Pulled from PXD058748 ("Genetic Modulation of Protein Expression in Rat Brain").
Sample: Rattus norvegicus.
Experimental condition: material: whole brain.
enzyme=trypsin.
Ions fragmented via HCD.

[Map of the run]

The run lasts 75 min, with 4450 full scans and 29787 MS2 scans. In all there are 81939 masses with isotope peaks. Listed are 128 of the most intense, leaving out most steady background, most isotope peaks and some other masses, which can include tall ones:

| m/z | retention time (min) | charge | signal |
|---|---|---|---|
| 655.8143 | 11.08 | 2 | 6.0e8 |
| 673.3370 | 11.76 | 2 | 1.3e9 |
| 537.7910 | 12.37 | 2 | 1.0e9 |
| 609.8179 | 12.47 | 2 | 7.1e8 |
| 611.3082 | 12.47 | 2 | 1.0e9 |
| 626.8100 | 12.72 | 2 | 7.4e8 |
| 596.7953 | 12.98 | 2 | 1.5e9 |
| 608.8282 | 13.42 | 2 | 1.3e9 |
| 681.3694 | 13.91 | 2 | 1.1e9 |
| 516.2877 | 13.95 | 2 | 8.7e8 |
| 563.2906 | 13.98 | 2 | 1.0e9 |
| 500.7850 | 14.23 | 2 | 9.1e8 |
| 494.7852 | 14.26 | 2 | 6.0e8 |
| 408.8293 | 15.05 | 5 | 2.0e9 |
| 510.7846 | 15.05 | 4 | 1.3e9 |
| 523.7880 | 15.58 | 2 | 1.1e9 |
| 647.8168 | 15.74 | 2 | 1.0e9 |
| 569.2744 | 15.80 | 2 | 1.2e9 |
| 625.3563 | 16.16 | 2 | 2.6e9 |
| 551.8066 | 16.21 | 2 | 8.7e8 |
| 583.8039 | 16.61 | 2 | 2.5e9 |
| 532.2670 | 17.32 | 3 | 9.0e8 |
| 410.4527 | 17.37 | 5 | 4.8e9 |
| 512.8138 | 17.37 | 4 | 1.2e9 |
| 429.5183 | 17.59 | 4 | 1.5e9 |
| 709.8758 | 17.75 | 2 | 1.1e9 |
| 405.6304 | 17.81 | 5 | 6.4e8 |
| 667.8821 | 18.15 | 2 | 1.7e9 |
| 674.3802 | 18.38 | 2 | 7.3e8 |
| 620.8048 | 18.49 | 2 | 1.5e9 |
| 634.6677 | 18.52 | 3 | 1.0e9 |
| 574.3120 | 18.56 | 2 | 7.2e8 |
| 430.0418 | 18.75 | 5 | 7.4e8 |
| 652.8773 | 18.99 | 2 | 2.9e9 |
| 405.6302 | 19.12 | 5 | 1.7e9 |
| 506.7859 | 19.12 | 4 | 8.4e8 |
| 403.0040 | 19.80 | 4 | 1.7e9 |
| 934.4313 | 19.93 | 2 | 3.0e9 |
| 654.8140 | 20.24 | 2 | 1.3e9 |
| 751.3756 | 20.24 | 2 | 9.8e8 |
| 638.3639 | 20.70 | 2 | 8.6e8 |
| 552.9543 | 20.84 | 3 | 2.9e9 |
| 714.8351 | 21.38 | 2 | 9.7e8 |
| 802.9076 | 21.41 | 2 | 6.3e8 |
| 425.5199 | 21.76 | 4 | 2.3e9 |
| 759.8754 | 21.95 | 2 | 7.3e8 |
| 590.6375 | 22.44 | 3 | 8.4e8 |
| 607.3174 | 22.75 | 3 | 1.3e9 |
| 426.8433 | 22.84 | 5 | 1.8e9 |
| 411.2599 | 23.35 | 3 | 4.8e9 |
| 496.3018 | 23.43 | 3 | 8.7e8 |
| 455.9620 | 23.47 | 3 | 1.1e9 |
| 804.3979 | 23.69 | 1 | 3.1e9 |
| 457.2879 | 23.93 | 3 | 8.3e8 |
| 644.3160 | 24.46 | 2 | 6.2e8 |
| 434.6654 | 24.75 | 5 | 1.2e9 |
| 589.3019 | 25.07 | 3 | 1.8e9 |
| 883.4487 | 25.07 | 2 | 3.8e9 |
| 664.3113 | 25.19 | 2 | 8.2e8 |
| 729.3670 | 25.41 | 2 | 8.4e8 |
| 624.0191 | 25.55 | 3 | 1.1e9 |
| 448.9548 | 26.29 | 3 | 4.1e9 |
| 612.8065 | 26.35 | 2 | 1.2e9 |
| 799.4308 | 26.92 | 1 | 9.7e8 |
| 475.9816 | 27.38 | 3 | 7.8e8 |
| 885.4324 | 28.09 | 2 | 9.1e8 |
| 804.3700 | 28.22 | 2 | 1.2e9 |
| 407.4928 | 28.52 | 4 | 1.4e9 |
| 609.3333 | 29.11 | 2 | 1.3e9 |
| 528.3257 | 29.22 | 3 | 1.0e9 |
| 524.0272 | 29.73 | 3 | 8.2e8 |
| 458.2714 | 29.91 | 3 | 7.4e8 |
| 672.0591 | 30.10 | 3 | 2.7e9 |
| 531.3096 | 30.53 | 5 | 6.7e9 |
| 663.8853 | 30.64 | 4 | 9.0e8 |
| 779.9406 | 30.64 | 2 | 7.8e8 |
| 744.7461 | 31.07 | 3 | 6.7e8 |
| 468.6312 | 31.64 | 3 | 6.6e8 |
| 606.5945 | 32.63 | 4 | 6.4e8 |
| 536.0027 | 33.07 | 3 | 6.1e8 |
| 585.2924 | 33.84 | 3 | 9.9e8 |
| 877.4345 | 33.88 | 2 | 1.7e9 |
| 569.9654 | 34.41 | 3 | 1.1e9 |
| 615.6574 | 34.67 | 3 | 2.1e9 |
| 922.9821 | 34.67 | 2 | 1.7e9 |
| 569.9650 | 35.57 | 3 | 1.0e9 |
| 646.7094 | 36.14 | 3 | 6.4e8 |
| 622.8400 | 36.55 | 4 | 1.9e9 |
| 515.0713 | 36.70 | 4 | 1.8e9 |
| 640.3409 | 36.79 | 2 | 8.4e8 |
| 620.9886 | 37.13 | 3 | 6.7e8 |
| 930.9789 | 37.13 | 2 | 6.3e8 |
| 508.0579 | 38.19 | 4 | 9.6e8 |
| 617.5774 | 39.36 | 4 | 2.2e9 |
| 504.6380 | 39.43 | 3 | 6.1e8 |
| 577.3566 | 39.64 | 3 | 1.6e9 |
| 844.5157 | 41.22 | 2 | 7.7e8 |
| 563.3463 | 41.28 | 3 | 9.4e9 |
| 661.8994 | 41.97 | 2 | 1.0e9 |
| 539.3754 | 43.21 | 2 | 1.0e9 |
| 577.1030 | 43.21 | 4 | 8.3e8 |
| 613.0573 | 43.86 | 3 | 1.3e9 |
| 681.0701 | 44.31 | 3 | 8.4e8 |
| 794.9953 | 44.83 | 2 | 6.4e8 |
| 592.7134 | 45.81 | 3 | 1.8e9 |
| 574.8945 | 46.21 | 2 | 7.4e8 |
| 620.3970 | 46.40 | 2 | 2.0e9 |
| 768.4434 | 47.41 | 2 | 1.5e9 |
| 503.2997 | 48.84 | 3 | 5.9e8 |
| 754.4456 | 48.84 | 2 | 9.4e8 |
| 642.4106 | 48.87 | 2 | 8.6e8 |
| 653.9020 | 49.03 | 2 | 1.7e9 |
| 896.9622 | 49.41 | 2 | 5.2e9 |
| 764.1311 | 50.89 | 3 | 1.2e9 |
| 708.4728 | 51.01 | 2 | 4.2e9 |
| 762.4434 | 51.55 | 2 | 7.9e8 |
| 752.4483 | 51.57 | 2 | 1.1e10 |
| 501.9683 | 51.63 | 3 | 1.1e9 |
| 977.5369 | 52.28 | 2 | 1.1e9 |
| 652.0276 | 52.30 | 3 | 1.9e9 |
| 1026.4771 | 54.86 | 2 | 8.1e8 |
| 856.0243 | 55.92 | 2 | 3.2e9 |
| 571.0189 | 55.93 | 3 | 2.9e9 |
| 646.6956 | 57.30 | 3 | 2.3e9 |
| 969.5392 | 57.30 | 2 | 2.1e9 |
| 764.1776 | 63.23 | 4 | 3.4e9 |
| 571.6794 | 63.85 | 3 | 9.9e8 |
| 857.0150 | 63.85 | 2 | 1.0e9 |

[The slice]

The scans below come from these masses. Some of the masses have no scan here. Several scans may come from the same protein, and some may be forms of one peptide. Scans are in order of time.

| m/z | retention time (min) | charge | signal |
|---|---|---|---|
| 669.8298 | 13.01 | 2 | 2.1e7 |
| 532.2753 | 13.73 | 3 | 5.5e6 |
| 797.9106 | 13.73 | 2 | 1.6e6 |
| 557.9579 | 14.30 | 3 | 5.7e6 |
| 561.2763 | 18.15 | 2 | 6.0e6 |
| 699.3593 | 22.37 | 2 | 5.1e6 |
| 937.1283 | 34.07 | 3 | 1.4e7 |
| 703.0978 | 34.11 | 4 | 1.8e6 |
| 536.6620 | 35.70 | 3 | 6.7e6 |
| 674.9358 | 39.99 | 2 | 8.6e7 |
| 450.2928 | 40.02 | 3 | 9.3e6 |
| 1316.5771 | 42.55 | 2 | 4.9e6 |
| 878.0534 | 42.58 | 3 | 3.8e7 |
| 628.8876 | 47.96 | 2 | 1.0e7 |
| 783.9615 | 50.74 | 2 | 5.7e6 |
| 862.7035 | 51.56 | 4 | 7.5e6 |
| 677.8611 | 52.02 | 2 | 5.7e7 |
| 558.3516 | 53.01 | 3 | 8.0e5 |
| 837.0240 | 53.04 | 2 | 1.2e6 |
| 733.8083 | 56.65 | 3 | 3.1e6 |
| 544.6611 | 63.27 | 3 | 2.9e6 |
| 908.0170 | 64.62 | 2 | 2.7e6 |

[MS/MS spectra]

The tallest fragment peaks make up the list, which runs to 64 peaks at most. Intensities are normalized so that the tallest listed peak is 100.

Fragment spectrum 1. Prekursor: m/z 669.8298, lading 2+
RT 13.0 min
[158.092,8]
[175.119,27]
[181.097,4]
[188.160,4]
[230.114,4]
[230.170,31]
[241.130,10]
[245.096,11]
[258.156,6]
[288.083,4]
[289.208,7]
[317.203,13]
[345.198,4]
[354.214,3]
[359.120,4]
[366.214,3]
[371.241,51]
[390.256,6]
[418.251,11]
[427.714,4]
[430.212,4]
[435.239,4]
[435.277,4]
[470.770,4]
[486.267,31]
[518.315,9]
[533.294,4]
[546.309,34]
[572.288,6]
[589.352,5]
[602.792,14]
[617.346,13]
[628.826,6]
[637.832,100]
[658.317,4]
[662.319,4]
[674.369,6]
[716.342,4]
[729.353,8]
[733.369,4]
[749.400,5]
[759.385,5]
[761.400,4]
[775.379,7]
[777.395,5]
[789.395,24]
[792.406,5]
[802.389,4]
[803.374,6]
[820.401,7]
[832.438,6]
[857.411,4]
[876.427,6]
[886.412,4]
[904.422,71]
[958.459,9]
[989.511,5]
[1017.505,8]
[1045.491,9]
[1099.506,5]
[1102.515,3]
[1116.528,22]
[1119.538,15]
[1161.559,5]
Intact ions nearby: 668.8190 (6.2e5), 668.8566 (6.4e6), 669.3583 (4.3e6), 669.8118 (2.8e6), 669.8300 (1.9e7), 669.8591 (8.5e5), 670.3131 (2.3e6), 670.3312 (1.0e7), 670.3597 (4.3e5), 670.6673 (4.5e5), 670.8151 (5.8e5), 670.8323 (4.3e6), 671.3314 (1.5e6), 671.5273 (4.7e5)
Fragment annotation: parent-CH4SO++ at 637.832; b7+ at 904.422; y3-CH4SO+ at 371.241; b3+ at 546.309; tag ion at 230.170; y4-CH4SO+ at 486.267; y1+ at 175.119; b6+ at 789.395; b4+ at 617.346; b1+ at 317.203; b2+ at 418.251; y9-CH4SO+ at 958.459; a3+ at 518.315; b8+ at 1017.505; y1-NH3+ at 158.092; y7-CH4SO+ at 729.353; a1+ at 289.208; a7+ at 876.427; b5+ at 674.369; y2-CH4SO+ at 258.156; a2+ at 390.256; a8+ at 989.511; a4+ at 589.352; y8-CH4SO+ at 857.411; y6-CH4SO+ at 658.317; int AGDD at 359.120; b7-H2O+ at 886.412; a6+ at 761.400; int GDD at 288.083; y3+ at 435.239
Proposed sequence: (tmt)-STQAGDDLM(ox)R, high
Source protein: Growth arrest-specific protein 7 (Gas7, A0A8I5ZM72)

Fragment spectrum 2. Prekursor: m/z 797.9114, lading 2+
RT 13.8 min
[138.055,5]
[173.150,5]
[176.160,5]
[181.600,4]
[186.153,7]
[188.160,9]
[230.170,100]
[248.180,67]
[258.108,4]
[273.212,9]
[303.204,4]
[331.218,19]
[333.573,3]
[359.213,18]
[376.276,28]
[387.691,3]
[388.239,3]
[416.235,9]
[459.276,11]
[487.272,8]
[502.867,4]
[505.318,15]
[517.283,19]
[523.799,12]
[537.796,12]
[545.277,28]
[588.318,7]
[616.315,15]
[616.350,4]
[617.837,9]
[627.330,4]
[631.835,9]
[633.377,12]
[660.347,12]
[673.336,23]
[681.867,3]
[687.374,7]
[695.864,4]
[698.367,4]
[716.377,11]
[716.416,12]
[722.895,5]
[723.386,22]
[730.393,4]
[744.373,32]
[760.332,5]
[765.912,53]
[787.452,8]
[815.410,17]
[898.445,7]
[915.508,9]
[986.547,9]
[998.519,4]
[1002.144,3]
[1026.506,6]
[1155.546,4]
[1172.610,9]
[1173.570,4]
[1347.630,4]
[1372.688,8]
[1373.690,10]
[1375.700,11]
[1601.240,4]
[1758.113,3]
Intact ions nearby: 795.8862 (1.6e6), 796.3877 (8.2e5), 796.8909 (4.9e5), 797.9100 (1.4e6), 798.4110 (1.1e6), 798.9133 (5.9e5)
Fragment annotation: tag ion at 230.170; parent-CH4SO++ at 765.912; b6+ at 744.373; y1+ at 376.276; b3+ at 545.277; b5+ at 673.336; a1+ at 331.218; a3+ at 517.283; b1+ at 359.213; b7+ at 815.410; y2+ at 505.318; b4+ at 616.315; y3+ at 633.377; y4-CH4SO+ at 716.416; a6+ at 716.377; y8-CH4SO+ at 986.547; y7-CH4SO+ at 915.508; y10-CH4SO+ at 1172.610; b2+ at 416.235; y5-CH4SO+ at 787.452; b8-CH4SO+ at 898.445; a4+ at 588.318; b9-CH4SO+ at 1026.506; y3-NH3+ at 616.350; b10-CH4SO+ at 1155.546; int GEA at 258.108; a2+ at 388.239
Proposed sequence: (tmt)-EGEAGAAM(ox)QEK(tmt), high
Source protein: RCG19966 (Tspyl4, F7EPM0)

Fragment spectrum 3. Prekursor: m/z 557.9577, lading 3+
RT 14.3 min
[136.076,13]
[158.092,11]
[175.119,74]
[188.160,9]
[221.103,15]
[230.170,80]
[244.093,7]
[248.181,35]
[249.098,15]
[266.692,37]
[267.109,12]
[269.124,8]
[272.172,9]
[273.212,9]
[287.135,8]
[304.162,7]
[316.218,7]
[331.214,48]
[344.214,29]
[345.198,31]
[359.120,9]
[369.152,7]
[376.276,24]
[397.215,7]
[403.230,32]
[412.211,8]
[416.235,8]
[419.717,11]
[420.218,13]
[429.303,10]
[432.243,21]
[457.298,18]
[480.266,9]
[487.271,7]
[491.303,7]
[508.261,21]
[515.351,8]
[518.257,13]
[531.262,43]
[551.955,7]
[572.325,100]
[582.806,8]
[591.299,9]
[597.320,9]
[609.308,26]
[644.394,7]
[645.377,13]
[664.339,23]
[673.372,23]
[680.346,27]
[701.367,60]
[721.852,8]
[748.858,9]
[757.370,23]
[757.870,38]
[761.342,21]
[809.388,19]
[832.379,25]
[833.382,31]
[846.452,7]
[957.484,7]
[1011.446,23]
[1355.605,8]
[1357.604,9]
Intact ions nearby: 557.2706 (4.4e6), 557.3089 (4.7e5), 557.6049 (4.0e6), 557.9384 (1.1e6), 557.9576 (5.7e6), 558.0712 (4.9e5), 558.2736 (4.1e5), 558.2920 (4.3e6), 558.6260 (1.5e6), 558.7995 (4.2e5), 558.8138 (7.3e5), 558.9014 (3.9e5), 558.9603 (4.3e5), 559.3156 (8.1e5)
Fragment annotation: tag ion at 230.170; y1+ at 175.119; y3++ at 331.214; y2++ at 266.692; b1+ at 345.198; b4+ at 680.346; b3+ at 609.308; y9++ at 664.339; b7+ at 1011.446; y5++ at 432.243; b2+ at 508.261; b5+ at 809.388; imm Y at 136.076; y1-NH3+ at 158.092; a2+ at 480.266; b3-H2O+ at 591.299; y8++ at 582.806; y2-NH3+ at 515.351; y3-NH3+ at 644.394; y5-NH3+ at 846.452; parent-H2O+++ at 551.955
Proposed sequence: (tmt)-DYTAESDEK(tmt)R, high
Source protein: GRAM domain containing 1B (Gramd1b, A0ABK0LIC7)
Another precursor seems to contribute: (tmt)-NIDEHANEDVER [z=3] - y2+ at 304.162; y3+ at 403.230; b2+ at 457.298; y4+ at 518.257; b3+ at 572.325; b4+ at 701.367; y6+ at 761.342; y7+ at 832.379

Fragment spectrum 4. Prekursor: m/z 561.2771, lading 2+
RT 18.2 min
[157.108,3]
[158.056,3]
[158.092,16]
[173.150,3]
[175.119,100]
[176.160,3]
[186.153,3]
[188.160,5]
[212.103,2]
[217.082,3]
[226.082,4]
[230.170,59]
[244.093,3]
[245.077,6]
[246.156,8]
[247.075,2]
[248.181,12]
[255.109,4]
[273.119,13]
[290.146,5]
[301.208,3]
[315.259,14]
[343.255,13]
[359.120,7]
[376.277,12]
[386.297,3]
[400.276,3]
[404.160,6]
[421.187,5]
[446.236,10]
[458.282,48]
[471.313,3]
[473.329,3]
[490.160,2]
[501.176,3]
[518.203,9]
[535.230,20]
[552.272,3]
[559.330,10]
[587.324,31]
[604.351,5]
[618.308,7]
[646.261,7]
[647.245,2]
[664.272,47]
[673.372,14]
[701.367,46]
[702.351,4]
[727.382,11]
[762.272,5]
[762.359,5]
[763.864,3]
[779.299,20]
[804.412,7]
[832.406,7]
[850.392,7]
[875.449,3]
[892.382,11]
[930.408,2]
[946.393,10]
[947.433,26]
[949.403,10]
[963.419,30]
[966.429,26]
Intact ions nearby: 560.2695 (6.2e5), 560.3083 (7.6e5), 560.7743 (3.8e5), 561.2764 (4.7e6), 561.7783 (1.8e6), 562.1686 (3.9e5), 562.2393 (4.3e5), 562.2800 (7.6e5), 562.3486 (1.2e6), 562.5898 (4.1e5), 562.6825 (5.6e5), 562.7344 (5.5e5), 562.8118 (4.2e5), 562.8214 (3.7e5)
Fragment annotation: y1+ at 175.119; tag ion at 230.170; b2+ at 458.282; y5+ at 664.272; b4+ at 701.367; b3+ at 587.324; b6+ at 947.433; y4+ at 535.230; y6+ at 779.299; y1-NH3+ at 158.092; a4+ at 673.372; a1+ at 315.259; y2-NH3+ at 273.119; b1+ at 343.255; a3+ at 559.330; y4-NH3+ at 518.203; int DEN at 359.120; b5+ at 832.406; a5+ at 804.412; y5-H2O+ at 646.261; y3-NH3+ at 404.160; int DE at 245.077; y2+ at 290.146; y6-NH3+ at 762.272; y3+ at 421.187; int EN-H2O at 226.082; int DE-CO at 217.082; y1-H2O+ at 157.108; int EN at 244.093; parent-H2O++ at 552.272; int MD at 247.075; b6-NH3+ at 930.408; int DENM at 490.160; y5-NH3+ at 647.245
Proposed sequence: (tmt)-IDENMDR, high
Source protein: Spectrin repeat containing nuclear envelope protein 1 (Syne1, A0ABK0LEP2)

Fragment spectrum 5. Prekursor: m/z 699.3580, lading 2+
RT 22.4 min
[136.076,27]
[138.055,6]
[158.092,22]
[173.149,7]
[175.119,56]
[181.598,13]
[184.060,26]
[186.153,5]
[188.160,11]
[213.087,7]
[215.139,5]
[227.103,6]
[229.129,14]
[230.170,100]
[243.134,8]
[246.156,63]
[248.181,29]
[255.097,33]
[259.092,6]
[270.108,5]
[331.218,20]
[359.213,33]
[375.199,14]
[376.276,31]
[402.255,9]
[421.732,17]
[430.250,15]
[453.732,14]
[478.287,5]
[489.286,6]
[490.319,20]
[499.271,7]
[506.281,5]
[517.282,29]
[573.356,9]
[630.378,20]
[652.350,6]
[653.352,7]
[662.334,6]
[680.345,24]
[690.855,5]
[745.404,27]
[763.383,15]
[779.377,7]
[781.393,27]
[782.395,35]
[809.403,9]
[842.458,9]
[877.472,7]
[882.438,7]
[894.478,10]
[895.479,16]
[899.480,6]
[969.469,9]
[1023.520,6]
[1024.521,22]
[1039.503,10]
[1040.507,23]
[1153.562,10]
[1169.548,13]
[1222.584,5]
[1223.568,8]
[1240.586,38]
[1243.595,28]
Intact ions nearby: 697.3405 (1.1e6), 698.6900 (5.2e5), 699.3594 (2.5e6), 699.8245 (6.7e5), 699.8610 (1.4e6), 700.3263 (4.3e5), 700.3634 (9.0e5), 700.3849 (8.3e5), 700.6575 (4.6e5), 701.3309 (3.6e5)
Fragment annotation: tag ion at 230.170; y2+ at 246.156; y1+ at 175.119; b1+ at 359.213; b3+ at 517.282; b5+ at 781.393; imm Y at 136.076; b4+ at 680.345; y1-NH3+ at 158.092; a1+ at 331.218; b2+ at 430.250; b5-H2O+ at 763.383; y2-NH3+ at 229.129; y3+ at 375.199; y9+ at 1039.503; b6+ at 894.478; a2+ at 402.255; b3-H2O+ at 499.271; a4+ at 652.350; a3+ at 489.286; b7+ at 1023.520; b4-H2O+ at 662.334
Proposed sequence: (tmt)-EASYTLEEAR, high
Source protein: LINE-1 retrotransposable element ORF1 protein (Q6QI32)

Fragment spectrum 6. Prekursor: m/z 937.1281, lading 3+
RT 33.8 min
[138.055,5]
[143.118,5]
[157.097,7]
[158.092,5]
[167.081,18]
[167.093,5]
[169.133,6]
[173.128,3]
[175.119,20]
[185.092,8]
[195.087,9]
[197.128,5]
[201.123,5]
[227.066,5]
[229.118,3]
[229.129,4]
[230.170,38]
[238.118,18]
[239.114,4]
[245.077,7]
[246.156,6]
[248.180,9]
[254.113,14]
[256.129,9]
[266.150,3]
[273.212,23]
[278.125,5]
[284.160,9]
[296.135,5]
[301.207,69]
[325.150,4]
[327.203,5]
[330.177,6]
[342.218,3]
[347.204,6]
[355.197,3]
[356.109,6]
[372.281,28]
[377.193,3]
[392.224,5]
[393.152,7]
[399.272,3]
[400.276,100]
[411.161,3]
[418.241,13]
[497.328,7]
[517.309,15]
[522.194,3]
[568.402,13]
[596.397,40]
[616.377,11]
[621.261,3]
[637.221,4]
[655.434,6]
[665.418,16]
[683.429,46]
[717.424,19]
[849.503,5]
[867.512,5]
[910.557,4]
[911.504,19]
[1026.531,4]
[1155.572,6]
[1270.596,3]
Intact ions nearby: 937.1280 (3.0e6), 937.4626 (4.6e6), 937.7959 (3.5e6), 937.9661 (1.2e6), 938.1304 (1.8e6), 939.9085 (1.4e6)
Fragment annotation: b2+ at 400.276; b1+ at 301.207; b5+ at 683.429; b4+ at 596.397; tag ion at 230.170; a2+ at 372.281; a1+ at 273.212; y1+ at 175.119; y9+ at 911.504; y7+ at 717.424; int PSA-H2O at 238.118; int SP-H2O at 167.081; b5-H2O+ at 665.418; y5+ at 517.309; a4+ at 568.402; y4+ at 418.241; y6+ at 616.377; int PSA at 256.129; int GH at 195.087; int PVS at 284.160; int SP at 185.092; int SP-CO at 157.097; b3+ at 497.328; int ED at 245.077; a5+ at 655.434; int VP-CO at 169.133; y2+ at 246.156; y11+ at 1155.572; y3+ at 347.204; y3-NH3+ at 330.177; int GHT at 296.135; b7+ at 867.512; int GH-CO at 167.093; int ED-H2O at 227.066; y1-NH3+ at 158.092; int TV at 201.123; b7-H2O+ at 849.503; int VP at 197.128; int GHT-H2O at 278.125; int HT at 239.114; y2-NH3+ at 229.129; y10+ at 1026.531; int VE at 229.118; int TV-CO at 173.128; int PSAV at 355.197; y12+ at 1270.596; int PVS-H2O at 266.150; int DGHT at 411.161
Proposed sequence: (tmt)-AVPVSPSAVEEDEDEDGHTVVATAR, high
Source protein: Tight junction protein ZO-1 (Tjp1, A0A0G2K2P5)

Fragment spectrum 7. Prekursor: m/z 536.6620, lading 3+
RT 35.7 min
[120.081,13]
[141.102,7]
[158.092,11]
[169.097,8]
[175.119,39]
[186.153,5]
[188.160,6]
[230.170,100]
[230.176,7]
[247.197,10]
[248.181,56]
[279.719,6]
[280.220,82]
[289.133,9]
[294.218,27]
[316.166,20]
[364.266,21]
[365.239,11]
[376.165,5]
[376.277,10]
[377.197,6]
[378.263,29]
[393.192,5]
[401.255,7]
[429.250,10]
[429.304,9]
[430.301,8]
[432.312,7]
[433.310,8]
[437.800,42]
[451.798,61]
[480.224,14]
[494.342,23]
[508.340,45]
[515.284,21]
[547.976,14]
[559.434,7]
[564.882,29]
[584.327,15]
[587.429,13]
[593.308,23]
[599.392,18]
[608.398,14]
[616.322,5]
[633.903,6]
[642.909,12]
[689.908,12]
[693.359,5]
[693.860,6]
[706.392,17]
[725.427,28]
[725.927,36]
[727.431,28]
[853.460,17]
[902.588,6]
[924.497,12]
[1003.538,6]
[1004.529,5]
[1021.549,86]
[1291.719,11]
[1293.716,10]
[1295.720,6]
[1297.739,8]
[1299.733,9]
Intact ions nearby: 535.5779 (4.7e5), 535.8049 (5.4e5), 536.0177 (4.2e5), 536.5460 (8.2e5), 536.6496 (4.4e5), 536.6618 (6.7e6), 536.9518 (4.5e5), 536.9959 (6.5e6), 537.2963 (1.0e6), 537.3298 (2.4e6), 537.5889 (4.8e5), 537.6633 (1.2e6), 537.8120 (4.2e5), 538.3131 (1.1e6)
Fragment annotation: tag ion at 230.170; y9+ at 1021.549; b4++ at 451.798; b5++ at 508.340; y1+ at 175.119; b6++ at 564.882; b3++ at 378.263; b1++ at 294.218; y5+ at 593.308; int PAF at 316.166; b7-H2O++ at 599.392; y6+ at 706.392; y7+ at 853.460; y4+ at 480.224; b7++ at 608.398; imm F at 120.081; b1+ at 587.429; y8+ at 924.497; b8-H2O++ at 642.909; y1-NH3+ at 158.092; int PAFI at 429.250; y2-NH3+ at 289.133; int PA at 169.097; int PA-CO at 141.102; a1+ at 559.434; y9-H2O+ at 1003.538; b4+ at 902.588; y9-NH3+ at 1004.529; y3-NH3+ at 376.165; y3+ at 393.192
Proposed sequence: (tmt)-K(tmt)PAFILSSMR, high
Source protein: 85/88 kDa calcium-independent phospholipase A2 (Pla2g6, P97570)

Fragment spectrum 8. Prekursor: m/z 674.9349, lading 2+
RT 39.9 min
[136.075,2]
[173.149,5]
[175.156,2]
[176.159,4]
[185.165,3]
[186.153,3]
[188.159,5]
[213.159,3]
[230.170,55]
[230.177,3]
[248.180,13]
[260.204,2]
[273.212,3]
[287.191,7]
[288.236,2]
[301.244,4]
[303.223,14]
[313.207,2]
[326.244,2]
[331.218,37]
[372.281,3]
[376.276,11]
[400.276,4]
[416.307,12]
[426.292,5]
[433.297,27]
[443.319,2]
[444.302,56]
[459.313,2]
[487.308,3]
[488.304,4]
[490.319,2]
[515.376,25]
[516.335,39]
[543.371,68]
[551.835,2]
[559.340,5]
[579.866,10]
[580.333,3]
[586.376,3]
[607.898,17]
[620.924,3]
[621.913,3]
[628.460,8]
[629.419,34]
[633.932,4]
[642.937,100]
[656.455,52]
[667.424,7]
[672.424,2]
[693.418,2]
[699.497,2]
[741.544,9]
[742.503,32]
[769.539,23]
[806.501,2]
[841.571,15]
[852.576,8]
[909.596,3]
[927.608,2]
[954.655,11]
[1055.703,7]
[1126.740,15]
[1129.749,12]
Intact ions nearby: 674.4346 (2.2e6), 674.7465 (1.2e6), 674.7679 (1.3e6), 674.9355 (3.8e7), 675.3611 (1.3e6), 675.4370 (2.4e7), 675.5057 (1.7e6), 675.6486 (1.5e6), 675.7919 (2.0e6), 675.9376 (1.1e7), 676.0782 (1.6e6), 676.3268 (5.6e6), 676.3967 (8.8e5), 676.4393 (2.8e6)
Fragment annotation: parent-CH4SO++ at 642.937; b3+ at 543.371; b2+ at 444.302; tag ion at 230.170; b4+ at 656.455; y3-CH4SO+ at 516.335; b1+ at 331.218; y4-CH4SO+ at 629.419; y5-CH4SO+ at 742.503; y2+ at 433.297; a3+ at 515.376; b5+ at 769.539; y6-CH4SO+ at 841.571; a1+ at 303.223; a2+ at 416.307; y7-CH4SO+ at 954.655; y1+ at 376.276; a5+ at 741.544; b6-CH4SO+ at 852.576; a4+ at 628.460; b2-H2O+ at 426.292; y3+ at 580.333; int LV-CO at 185.165; int LV at 213.159; b7-CH4SO+ at 909.596; y4+ at 693.418; int LVL at 326.244; y5+ at 806.501
Proposed sequence: (tmt)-TLVLLM(ox)GK(tmt), high
Source protein: Profilin-1 (Pfn1, P62963)

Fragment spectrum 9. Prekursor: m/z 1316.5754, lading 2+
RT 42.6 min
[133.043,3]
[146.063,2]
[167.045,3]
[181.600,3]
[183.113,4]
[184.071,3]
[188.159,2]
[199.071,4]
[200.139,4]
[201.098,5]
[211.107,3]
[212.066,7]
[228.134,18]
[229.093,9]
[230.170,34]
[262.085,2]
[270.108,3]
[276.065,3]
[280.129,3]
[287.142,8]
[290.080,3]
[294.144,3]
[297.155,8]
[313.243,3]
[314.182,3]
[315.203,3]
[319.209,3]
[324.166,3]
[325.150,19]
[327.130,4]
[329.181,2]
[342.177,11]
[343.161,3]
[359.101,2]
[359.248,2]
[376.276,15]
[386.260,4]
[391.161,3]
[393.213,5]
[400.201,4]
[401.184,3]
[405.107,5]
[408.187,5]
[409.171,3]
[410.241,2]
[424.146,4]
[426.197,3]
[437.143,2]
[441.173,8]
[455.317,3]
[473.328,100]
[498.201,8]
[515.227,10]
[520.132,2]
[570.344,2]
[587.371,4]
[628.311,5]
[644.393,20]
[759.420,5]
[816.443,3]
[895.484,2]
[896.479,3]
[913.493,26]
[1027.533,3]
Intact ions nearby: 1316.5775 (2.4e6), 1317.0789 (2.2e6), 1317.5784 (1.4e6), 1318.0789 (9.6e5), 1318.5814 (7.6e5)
Fragment annotation: y2+ at 473.328; tag ion at 230.170; y7+ at 913.493; y4+ at 644.393; int LN at 228.134; y1+ at 376.276; int LNN at 342.177; b4+ at 515.227; int NN at 229.093; b4-NH3+ at 498.201; b2+ at 287.142; int PGDGN at 441.173; b5+ at 628.311; int NN-CO at 201.098; y5+ at 759.420; int DC(cam)E at 405.107; int PGDG at 327.130; y3+ at 587.371; int LN-CO at 200.139; b3+ at 401.184; imm C(cam) at 133.043; y6+ at 816.443; int C(cam)E at 290.080; int PGD at 270.108; y2-H2O+ at 455.317; int DC(cam) at 276.065; y8+ at 1027.533; y7-H2O+ at 895.484; int C(cam)E-CO at 262.085; a1+ at 146.063; y1-NH3+ at 359.248; int DC(cam)ED at 520.132; y3-NH3+ at 570.344; int NLT at 329.181
Proposed sequence: (ac)-MLNNLTDC(cam)EDGDGGANPGDGNPK(tmt), high
Source protein: Isoform 2 of Solute carrier family 12 member 5 (Slc12a5, Q63633-2) (or a close relative)

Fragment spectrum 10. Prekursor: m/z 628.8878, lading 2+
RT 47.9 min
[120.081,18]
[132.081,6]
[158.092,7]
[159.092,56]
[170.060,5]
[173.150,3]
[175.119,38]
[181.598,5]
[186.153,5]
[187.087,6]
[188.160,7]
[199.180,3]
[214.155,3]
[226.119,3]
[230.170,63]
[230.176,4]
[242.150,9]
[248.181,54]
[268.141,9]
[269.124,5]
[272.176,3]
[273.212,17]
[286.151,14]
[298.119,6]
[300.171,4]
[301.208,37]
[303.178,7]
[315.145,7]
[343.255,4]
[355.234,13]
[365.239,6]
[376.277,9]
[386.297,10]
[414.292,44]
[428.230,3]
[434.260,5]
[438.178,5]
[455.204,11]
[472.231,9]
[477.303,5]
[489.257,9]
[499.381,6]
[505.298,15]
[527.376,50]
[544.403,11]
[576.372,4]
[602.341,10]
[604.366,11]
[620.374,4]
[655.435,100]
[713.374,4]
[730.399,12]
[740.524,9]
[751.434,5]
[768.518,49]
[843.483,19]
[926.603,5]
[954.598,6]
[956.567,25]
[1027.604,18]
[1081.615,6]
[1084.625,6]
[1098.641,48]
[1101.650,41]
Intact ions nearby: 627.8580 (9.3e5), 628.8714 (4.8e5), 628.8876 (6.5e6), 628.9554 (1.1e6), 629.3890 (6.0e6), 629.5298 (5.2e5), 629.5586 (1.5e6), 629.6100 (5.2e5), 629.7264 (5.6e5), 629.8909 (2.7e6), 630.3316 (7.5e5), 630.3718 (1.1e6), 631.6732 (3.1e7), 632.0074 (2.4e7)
Fragment annotation: b4+ at 655.435; tag ion at 230.170; imm W at 159.092; b3+ at 527.376; b5+ at 768.518; b2+ at 414.292; y1+ at 175.119; b1+ at 301.208; y7+ at 956.567; y6+ at 843.483; a1+ at 273.212; y2-NH3+ at 286.151; int LLQ at 355.234; y5+ at 730.399; y4+ at 602.341; a2+ at 386.297; y3+ at 489.257; int LQ at 242.150; y3-NH3+ at 472.231; a5+ at 740.524; y2+ at 303.178; y1-NH3+ at 158.092; int WQ at 315.145; b6+ at 954.598; a3+ at 499.381; a6+ at 926.603; y5-NH3+ at 713.374; int LW at 300.171; parent-NH3++ at 620.374; int QLW at 428.230; int LQ-CO at 214.155; int LW-CO at 272.176
Proposed sequence: (tmt)-ALLQLWQR, high
Source protein: Spectrin repeat containing nuclear envelope protein 1 (Syne1, A0ABK0LEP2)

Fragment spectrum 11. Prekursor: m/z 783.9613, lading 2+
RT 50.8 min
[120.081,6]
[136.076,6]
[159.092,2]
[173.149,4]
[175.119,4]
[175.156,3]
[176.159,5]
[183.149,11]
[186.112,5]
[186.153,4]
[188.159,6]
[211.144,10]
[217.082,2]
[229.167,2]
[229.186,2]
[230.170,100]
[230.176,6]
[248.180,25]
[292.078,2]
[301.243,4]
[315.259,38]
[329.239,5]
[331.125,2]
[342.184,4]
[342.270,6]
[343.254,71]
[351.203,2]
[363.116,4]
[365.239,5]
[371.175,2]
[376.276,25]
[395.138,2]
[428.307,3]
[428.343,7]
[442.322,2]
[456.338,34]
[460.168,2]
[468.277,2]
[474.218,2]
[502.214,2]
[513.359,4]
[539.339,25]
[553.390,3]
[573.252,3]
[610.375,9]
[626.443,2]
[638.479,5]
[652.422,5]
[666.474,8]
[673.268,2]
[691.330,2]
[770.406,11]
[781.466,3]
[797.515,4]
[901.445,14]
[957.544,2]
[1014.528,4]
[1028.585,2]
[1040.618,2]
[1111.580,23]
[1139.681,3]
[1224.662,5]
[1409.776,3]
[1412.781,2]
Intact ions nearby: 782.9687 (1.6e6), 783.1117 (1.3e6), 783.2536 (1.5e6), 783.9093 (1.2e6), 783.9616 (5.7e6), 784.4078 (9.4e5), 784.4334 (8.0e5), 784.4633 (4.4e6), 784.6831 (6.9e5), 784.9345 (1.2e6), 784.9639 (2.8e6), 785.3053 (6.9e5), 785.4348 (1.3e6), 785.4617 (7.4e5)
Fragment annotation: tag ion at 230.170; b1+ at 343.254; a1+ at 315.259; b2+ at 456.338; y2+ at 539.339; y1+ at 376.276; y7+ at 1111.580; y5+ at 901.445; y4+ at 770.406; int LP-CO at 183.149; int LP at 211.144; y3+ at 610.375; b4+ at 666.474; a2+ at 428.343; imm Y at 136.076; y8+ at 1224.662; a4+ at 638.479; int MC(cam)A at 363.116; y6+ at 1014.528; int PIM at 342.184; b5+ at 797.515; int PIMC(cam)A at 573.252; b3+ at 553.390; int MC(cam) at 292.078; b6+ at 957.544; int PIMC(cam) at 502.214; int C(cam)AY at 395.138; b7+ at 1028.585
Proposed sequence: (tmt)-LLPIMC(cam)AYK(tmt), high
Source protein: Phosphatidylinositol transfer protein, membrane-associated 2 (Pitpnm2, A0A8I6AUE0)

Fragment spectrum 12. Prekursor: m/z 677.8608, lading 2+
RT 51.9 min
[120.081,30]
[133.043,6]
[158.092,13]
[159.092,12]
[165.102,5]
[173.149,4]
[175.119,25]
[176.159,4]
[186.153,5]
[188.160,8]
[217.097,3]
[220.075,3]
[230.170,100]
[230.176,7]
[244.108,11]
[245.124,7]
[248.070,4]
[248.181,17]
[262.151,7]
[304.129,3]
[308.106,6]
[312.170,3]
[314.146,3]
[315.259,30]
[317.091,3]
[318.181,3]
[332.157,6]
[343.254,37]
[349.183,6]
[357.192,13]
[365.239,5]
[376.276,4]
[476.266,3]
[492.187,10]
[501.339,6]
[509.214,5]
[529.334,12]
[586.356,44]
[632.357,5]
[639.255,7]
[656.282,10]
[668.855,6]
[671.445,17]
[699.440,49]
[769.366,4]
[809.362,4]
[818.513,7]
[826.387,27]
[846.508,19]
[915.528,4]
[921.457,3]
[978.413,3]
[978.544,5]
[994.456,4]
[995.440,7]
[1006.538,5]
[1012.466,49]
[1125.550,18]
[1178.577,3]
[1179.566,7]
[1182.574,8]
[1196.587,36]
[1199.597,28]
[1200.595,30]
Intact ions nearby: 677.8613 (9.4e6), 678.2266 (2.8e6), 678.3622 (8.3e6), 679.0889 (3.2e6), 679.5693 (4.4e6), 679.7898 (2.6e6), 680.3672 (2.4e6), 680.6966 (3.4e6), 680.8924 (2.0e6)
Fragment annotation: tag ion at 230.170; b4+ at 699.440; y8+ at 1012.466; b3+ at 586.356; b1+ at 343.254; a1+ at 315.259; imm F at 120.081; y7+ at 826.387; y1+ at 175.119; b5+ at 846.508; a4+ at 671.445; y1-NH3+ at 158.092; int WGL at 357.192; b2+ at 529.334; imm W at 159.092; int WG at 244.108; y4-NH3+ at 492.187; y5+ at 656.282; a5+ at 818.513; y2-NH3+ at 245.124; y2+ at 262.151; y8-NH3+ at 995.440; y5-NH3+ at 639.255; y3-NH3+ at 332.157; imm C(cam) at 133.043; y3+ at 349.183; int FC(cam) at 308.106; parent-H2O++ at 668.855; a2+ at 501.339; y4+ at 509.214; a6+ at 978.544; b6+ at 1006.538; y6+ at 769.366; y7-NH3+ at 809.362; y8-H2O+ at 994.456; int C(cam)S at 248.070; int GLF at 318.181; int C(cam)S-CO at 220.075
Proposed sequence: (tmt)-LWGLFC(cam)SSR, high
Source protein: Isoform 2 of Solute carrier family 12 member 5 (Slc12a5, Q63633-2) (or a close relative)

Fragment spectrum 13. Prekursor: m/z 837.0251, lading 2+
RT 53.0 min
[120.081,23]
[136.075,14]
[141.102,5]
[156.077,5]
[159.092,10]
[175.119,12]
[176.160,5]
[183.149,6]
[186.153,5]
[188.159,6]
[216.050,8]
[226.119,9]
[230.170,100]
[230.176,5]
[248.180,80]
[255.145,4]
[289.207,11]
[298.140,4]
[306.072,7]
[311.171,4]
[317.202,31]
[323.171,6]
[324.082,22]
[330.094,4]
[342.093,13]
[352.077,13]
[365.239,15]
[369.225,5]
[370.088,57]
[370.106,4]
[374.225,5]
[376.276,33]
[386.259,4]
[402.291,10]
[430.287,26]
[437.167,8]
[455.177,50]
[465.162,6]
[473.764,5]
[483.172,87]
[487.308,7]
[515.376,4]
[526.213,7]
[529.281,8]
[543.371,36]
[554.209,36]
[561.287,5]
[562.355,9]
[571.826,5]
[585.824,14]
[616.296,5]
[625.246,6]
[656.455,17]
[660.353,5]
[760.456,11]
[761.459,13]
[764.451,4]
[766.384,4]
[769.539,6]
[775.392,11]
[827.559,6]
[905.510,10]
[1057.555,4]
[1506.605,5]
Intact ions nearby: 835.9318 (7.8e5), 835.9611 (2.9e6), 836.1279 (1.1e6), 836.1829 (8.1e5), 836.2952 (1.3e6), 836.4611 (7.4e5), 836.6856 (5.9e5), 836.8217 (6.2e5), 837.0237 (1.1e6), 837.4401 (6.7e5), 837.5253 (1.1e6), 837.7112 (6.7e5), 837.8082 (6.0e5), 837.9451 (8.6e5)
Fragment annotation: tag ion at 230.170; b3+ at 543.371; y1+ at 376.276; b1+ at 317.202; b2+ at 430.287; b4+ at 656.455; a1+ at 289.207; y4+ at 760.456; a2+ at 402.291; imm W at 159.092; y2+ at 562.355; b5+ at 769.539; a3+ at 515.376
Proposed sequence: (tmt)-SLLLIGSPTWK(tmt), fairly high
Source protein: Phosphatidylinositol-glycan-specific phospholipase D (Gpld1, Q8R2H5)

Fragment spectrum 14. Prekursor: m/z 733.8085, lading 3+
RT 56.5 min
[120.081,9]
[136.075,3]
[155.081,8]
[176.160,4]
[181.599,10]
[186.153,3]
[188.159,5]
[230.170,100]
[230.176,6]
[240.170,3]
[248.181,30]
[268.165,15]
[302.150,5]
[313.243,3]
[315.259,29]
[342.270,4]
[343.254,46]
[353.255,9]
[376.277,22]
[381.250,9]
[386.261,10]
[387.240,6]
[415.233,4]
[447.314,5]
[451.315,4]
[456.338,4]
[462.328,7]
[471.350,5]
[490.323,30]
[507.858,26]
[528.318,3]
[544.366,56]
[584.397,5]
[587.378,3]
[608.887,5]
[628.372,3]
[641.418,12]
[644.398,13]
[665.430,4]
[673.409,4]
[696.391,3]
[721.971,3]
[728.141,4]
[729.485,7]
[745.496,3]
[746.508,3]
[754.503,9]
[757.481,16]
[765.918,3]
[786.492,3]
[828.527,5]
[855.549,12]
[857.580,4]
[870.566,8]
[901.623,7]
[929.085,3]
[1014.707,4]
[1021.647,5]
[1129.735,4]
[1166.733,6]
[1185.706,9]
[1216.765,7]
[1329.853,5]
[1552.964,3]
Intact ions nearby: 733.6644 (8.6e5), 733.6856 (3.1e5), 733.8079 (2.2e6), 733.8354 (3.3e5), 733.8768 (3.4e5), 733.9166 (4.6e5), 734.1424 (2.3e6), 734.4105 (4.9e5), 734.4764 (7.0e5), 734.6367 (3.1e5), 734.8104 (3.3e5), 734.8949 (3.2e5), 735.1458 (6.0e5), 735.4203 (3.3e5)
Fragment annotation: tag ion at 230.170; y3+ at 544.366; b1+ at 343.254; b2+ at 490.323; a1+ at 315.259; y5++ at 507.858; y1+ at 376.277; b5+ at 757.481; int PGL at 268.165; b4+ at 644.398; y12++ at 855.549; b9+ at 1185.706; int PGLI at 381.250; imm F at 120.081; int PG at 155.081; b6+ at 870.566; y7+ at 1216.765; y4+ at 901.623; a2+ at 462.328; a5+ at 729.485; y7++ at 608.887; b11++ at 828.527; int FPG at 302.150; y8+ at 1329.853; int IK(tmt) at 471.350; y2+ at 447.314; int SDIK(tmt) at 673.409; y8++ at 665.430; y4++ at 451.315; y6+ at 1129.735; int FPGL at 415.233; y5+ at 1014.707; y9++ at 721.971; y13++ at 929.085; b3+ at 587.378
Proposed sequence: (tmt)-IFPGLILSDIK(tmt)PAK(tmt), high
Source protein: Adenylate cyclase type 1 (Adcy1, A0ABK0LB28)

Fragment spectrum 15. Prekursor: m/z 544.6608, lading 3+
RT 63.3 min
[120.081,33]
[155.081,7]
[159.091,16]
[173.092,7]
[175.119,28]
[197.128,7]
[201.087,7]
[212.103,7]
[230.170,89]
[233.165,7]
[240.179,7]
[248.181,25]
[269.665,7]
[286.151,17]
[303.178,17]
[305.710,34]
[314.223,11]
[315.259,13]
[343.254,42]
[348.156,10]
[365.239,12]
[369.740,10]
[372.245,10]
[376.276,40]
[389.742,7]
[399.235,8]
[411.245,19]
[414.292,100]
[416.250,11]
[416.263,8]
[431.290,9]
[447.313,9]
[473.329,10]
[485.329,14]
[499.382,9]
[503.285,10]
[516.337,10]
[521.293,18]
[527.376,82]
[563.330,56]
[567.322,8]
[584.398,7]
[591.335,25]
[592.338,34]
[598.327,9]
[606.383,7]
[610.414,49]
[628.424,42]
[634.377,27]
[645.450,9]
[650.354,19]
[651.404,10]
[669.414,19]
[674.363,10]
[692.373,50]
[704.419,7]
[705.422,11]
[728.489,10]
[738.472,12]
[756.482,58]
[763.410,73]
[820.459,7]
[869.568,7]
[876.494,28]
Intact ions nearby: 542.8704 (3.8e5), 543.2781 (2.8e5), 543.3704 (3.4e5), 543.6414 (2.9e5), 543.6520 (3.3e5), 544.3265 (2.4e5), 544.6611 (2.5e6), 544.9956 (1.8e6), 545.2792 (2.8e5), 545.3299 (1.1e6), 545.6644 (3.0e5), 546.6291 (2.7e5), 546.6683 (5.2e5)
Fragment annotation: b2+ at 414.292; tag ion at 230.170; b3+ at 527.376; y6+ at 763.410; b5+ at 756.482; y4+ at 563.330; y5+ at 692.373; b4-H2O+ at 610.414; b1+ at 343.254; b4+ at 628.424; imm F at 120.081; y7+ at 876.494; y1+ at 175.119; y2+ at 303.178; y2-NH3+ at 286.151; a1+ at 315.259; b5-H2O+ at 738.472; int AEF at 348.156; a5+ at 728.489; y5-H2O+ at 674.363; a3+ at 499.382; y3+ at 416.263; y3-NH3+ at 399.235; int AE at 201.087; b6+ at 869.568; int AE-CO at 173.092
Proposed sequence: (tmt)-LALTQLAEFLQR, high
Source protein: Spectrin repeat containing nuclear envelope protein 1 (Syne1, A0ABK0LEP2)

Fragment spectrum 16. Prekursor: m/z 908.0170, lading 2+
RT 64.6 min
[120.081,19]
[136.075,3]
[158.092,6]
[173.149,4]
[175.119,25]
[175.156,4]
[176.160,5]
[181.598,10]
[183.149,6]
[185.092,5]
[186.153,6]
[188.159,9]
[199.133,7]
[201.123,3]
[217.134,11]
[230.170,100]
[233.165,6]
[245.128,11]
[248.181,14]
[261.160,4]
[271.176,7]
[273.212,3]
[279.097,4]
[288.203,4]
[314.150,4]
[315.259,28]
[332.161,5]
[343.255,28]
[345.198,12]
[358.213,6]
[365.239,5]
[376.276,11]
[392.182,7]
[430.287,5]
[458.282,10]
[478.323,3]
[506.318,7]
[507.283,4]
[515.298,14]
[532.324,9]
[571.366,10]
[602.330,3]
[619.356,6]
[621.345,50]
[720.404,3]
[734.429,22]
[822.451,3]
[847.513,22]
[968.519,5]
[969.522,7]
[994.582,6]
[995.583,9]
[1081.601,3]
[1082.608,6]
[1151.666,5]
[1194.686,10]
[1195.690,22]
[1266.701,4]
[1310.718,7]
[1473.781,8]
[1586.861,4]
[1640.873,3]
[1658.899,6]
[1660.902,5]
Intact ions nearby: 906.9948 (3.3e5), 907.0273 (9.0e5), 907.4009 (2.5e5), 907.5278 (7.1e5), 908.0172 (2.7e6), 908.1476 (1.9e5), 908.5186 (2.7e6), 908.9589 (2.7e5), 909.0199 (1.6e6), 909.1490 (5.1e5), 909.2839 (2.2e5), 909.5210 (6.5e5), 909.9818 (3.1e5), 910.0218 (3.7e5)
Fragment annotation: tag ion at 230.170; b3+ at 621.345; a1+ at 315.259; b1+ at 343.255; y1+ at 175.119; b4+ at 734.429; b5+ at 847.513; imm F at 120.081; y4-NH3+ at 515.298; int PF-CO at 217.134; int PF at 245.128; y10+ at 1194.686; y4+ at 532.324; int YDL at 392.182; y2-NH3+ at 271.176; b2+ at 506.318; y5+ at 619.356; y1-NH3+ at 158.092; b6+ at 994.582; int PFL at 358.213; int LF-CO at 233.165; y8+ at 968.519; int SPF at 332.161; int SP at 185.092; y2+ at 288.203; int SPF-H2O at 314.150; int YD at 279.097; int LF at 261.160; y5-NH3+ at 602.330; imm Y at 136.075; y9+ at 1081.601; a2+ at 478.323; y6+ at 720.404
Proposed sequence: (tmt)-LYDLLFTTSPFLR, high
Source protein: GRAM domain containing 1B (Gramd1b, A0ABK0LIC7)

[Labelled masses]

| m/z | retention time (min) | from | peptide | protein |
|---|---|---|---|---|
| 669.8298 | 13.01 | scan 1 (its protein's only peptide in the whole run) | (tmt)-STQAGDDLM(ox)R | Gas7 (rests on one peptide) |
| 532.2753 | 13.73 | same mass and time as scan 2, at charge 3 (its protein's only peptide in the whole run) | (tmt)-EGEAGAAM(ox)QEK(tmt) | Tspyl4 (rests on one peptide) |
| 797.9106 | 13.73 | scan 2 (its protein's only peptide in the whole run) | (tmt)-EGEAGAAM(ox)QEK(tmt) | Tspyl4 (rests on one peptide) |
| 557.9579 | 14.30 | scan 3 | (tmt)-DYTAESDEK(tmt)R | Gramd1b |
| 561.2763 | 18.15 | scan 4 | (tmt)-IDENMDR | Syne1 |
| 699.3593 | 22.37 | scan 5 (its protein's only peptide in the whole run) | (tmt)-EASYTLEEAR | LINE-1 retrotransposable element ORF1 protein (Q6QI32) (rests on one peptide) |
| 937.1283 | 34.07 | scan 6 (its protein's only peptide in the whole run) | (tmt)-AVPVSPSAVEEDEDEDGHTVVATAR | Tjp1 (rests on one peptide) |
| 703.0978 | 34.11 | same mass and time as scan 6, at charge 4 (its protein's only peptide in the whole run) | (tmt)-AVPVSPSAVEEDEDEDGHTVVATAR | Tjp1 (rests on one peptide) |
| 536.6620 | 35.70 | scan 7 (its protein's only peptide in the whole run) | (tmt)-K(tmt)PAFILSSMR | Pla2g6 (rests on one peptide) |
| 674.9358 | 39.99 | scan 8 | (tmt)-TLVLLM(ox)GK(tmt) | Pfn1 |
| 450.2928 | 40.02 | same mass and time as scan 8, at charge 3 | (tmt)-TLVLLM(ox)GK(tmt) | Pfn1 |
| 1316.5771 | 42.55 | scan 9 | (ac)-MLNNLTDC(cam)EDGDGGANPGDGNPK(tmt) | Slc12a5 (or a close relative) |
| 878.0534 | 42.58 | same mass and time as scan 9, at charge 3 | (ac)-MLNNLTDC(cam)EDGDGGANPGDGNPK(tmt) | Slc12a5 (or a close relative) |
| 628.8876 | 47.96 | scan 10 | (tmt)-ALLQLWQR | Syne1 |
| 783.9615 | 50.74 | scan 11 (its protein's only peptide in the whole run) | (tmt)-LLPIMC(cam)AYK(tmt) | Pitpnm2 (rests on one peptide) |
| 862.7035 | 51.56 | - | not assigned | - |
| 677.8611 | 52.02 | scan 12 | (tmt)-LWGLFC(cam)SSR | Slc12a5 (or a close relative) |
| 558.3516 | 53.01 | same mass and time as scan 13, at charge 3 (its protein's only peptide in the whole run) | (tmt)-SLLLIGSPTWK(tmt) | Gpld1 (rests on one peptide) |
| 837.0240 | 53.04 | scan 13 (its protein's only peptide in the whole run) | (tmt)-SLLLIGSPTWK(tmt) | Gpld1 (rests on one peptide) |
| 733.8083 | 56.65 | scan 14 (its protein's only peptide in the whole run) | (tmt)-IFPGLILSDIK(tmt)PAK(tmt) | Adcy1 (rests on one peptide) |
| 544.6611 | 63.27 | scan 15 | (tmt)-LALTQLAEFLQR | Syne1 |
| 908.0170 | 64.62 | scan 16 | (tmt)-LYDLLFTTSPFLR | Gramd1b |

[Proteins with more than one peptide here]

- Scans 3 and 16: 2 peptides of GRAM domain containing 1B (Gramd1b, A0ABK0LIC7). These scans cover residues 532-544 and 869-878 of its 882 residues.
- Scans 4, 10 and 15: 3 peptides of Spectrin repeat containing nuclear envelope protein 1 (Syne1, A0ABK0LEP2). These scans cover residues 1853-1864, 2173-2179 and 7239-7246 of its 8820 residues.
- Scans 9 and 12: 2 peptides of Isoform 2 of Solute carrier family 12 member 5 (Slc12a5, Q63633-2). These scans cover residues 1-23 and 317-325 of its 1116 residues. Each could also come from a close relative.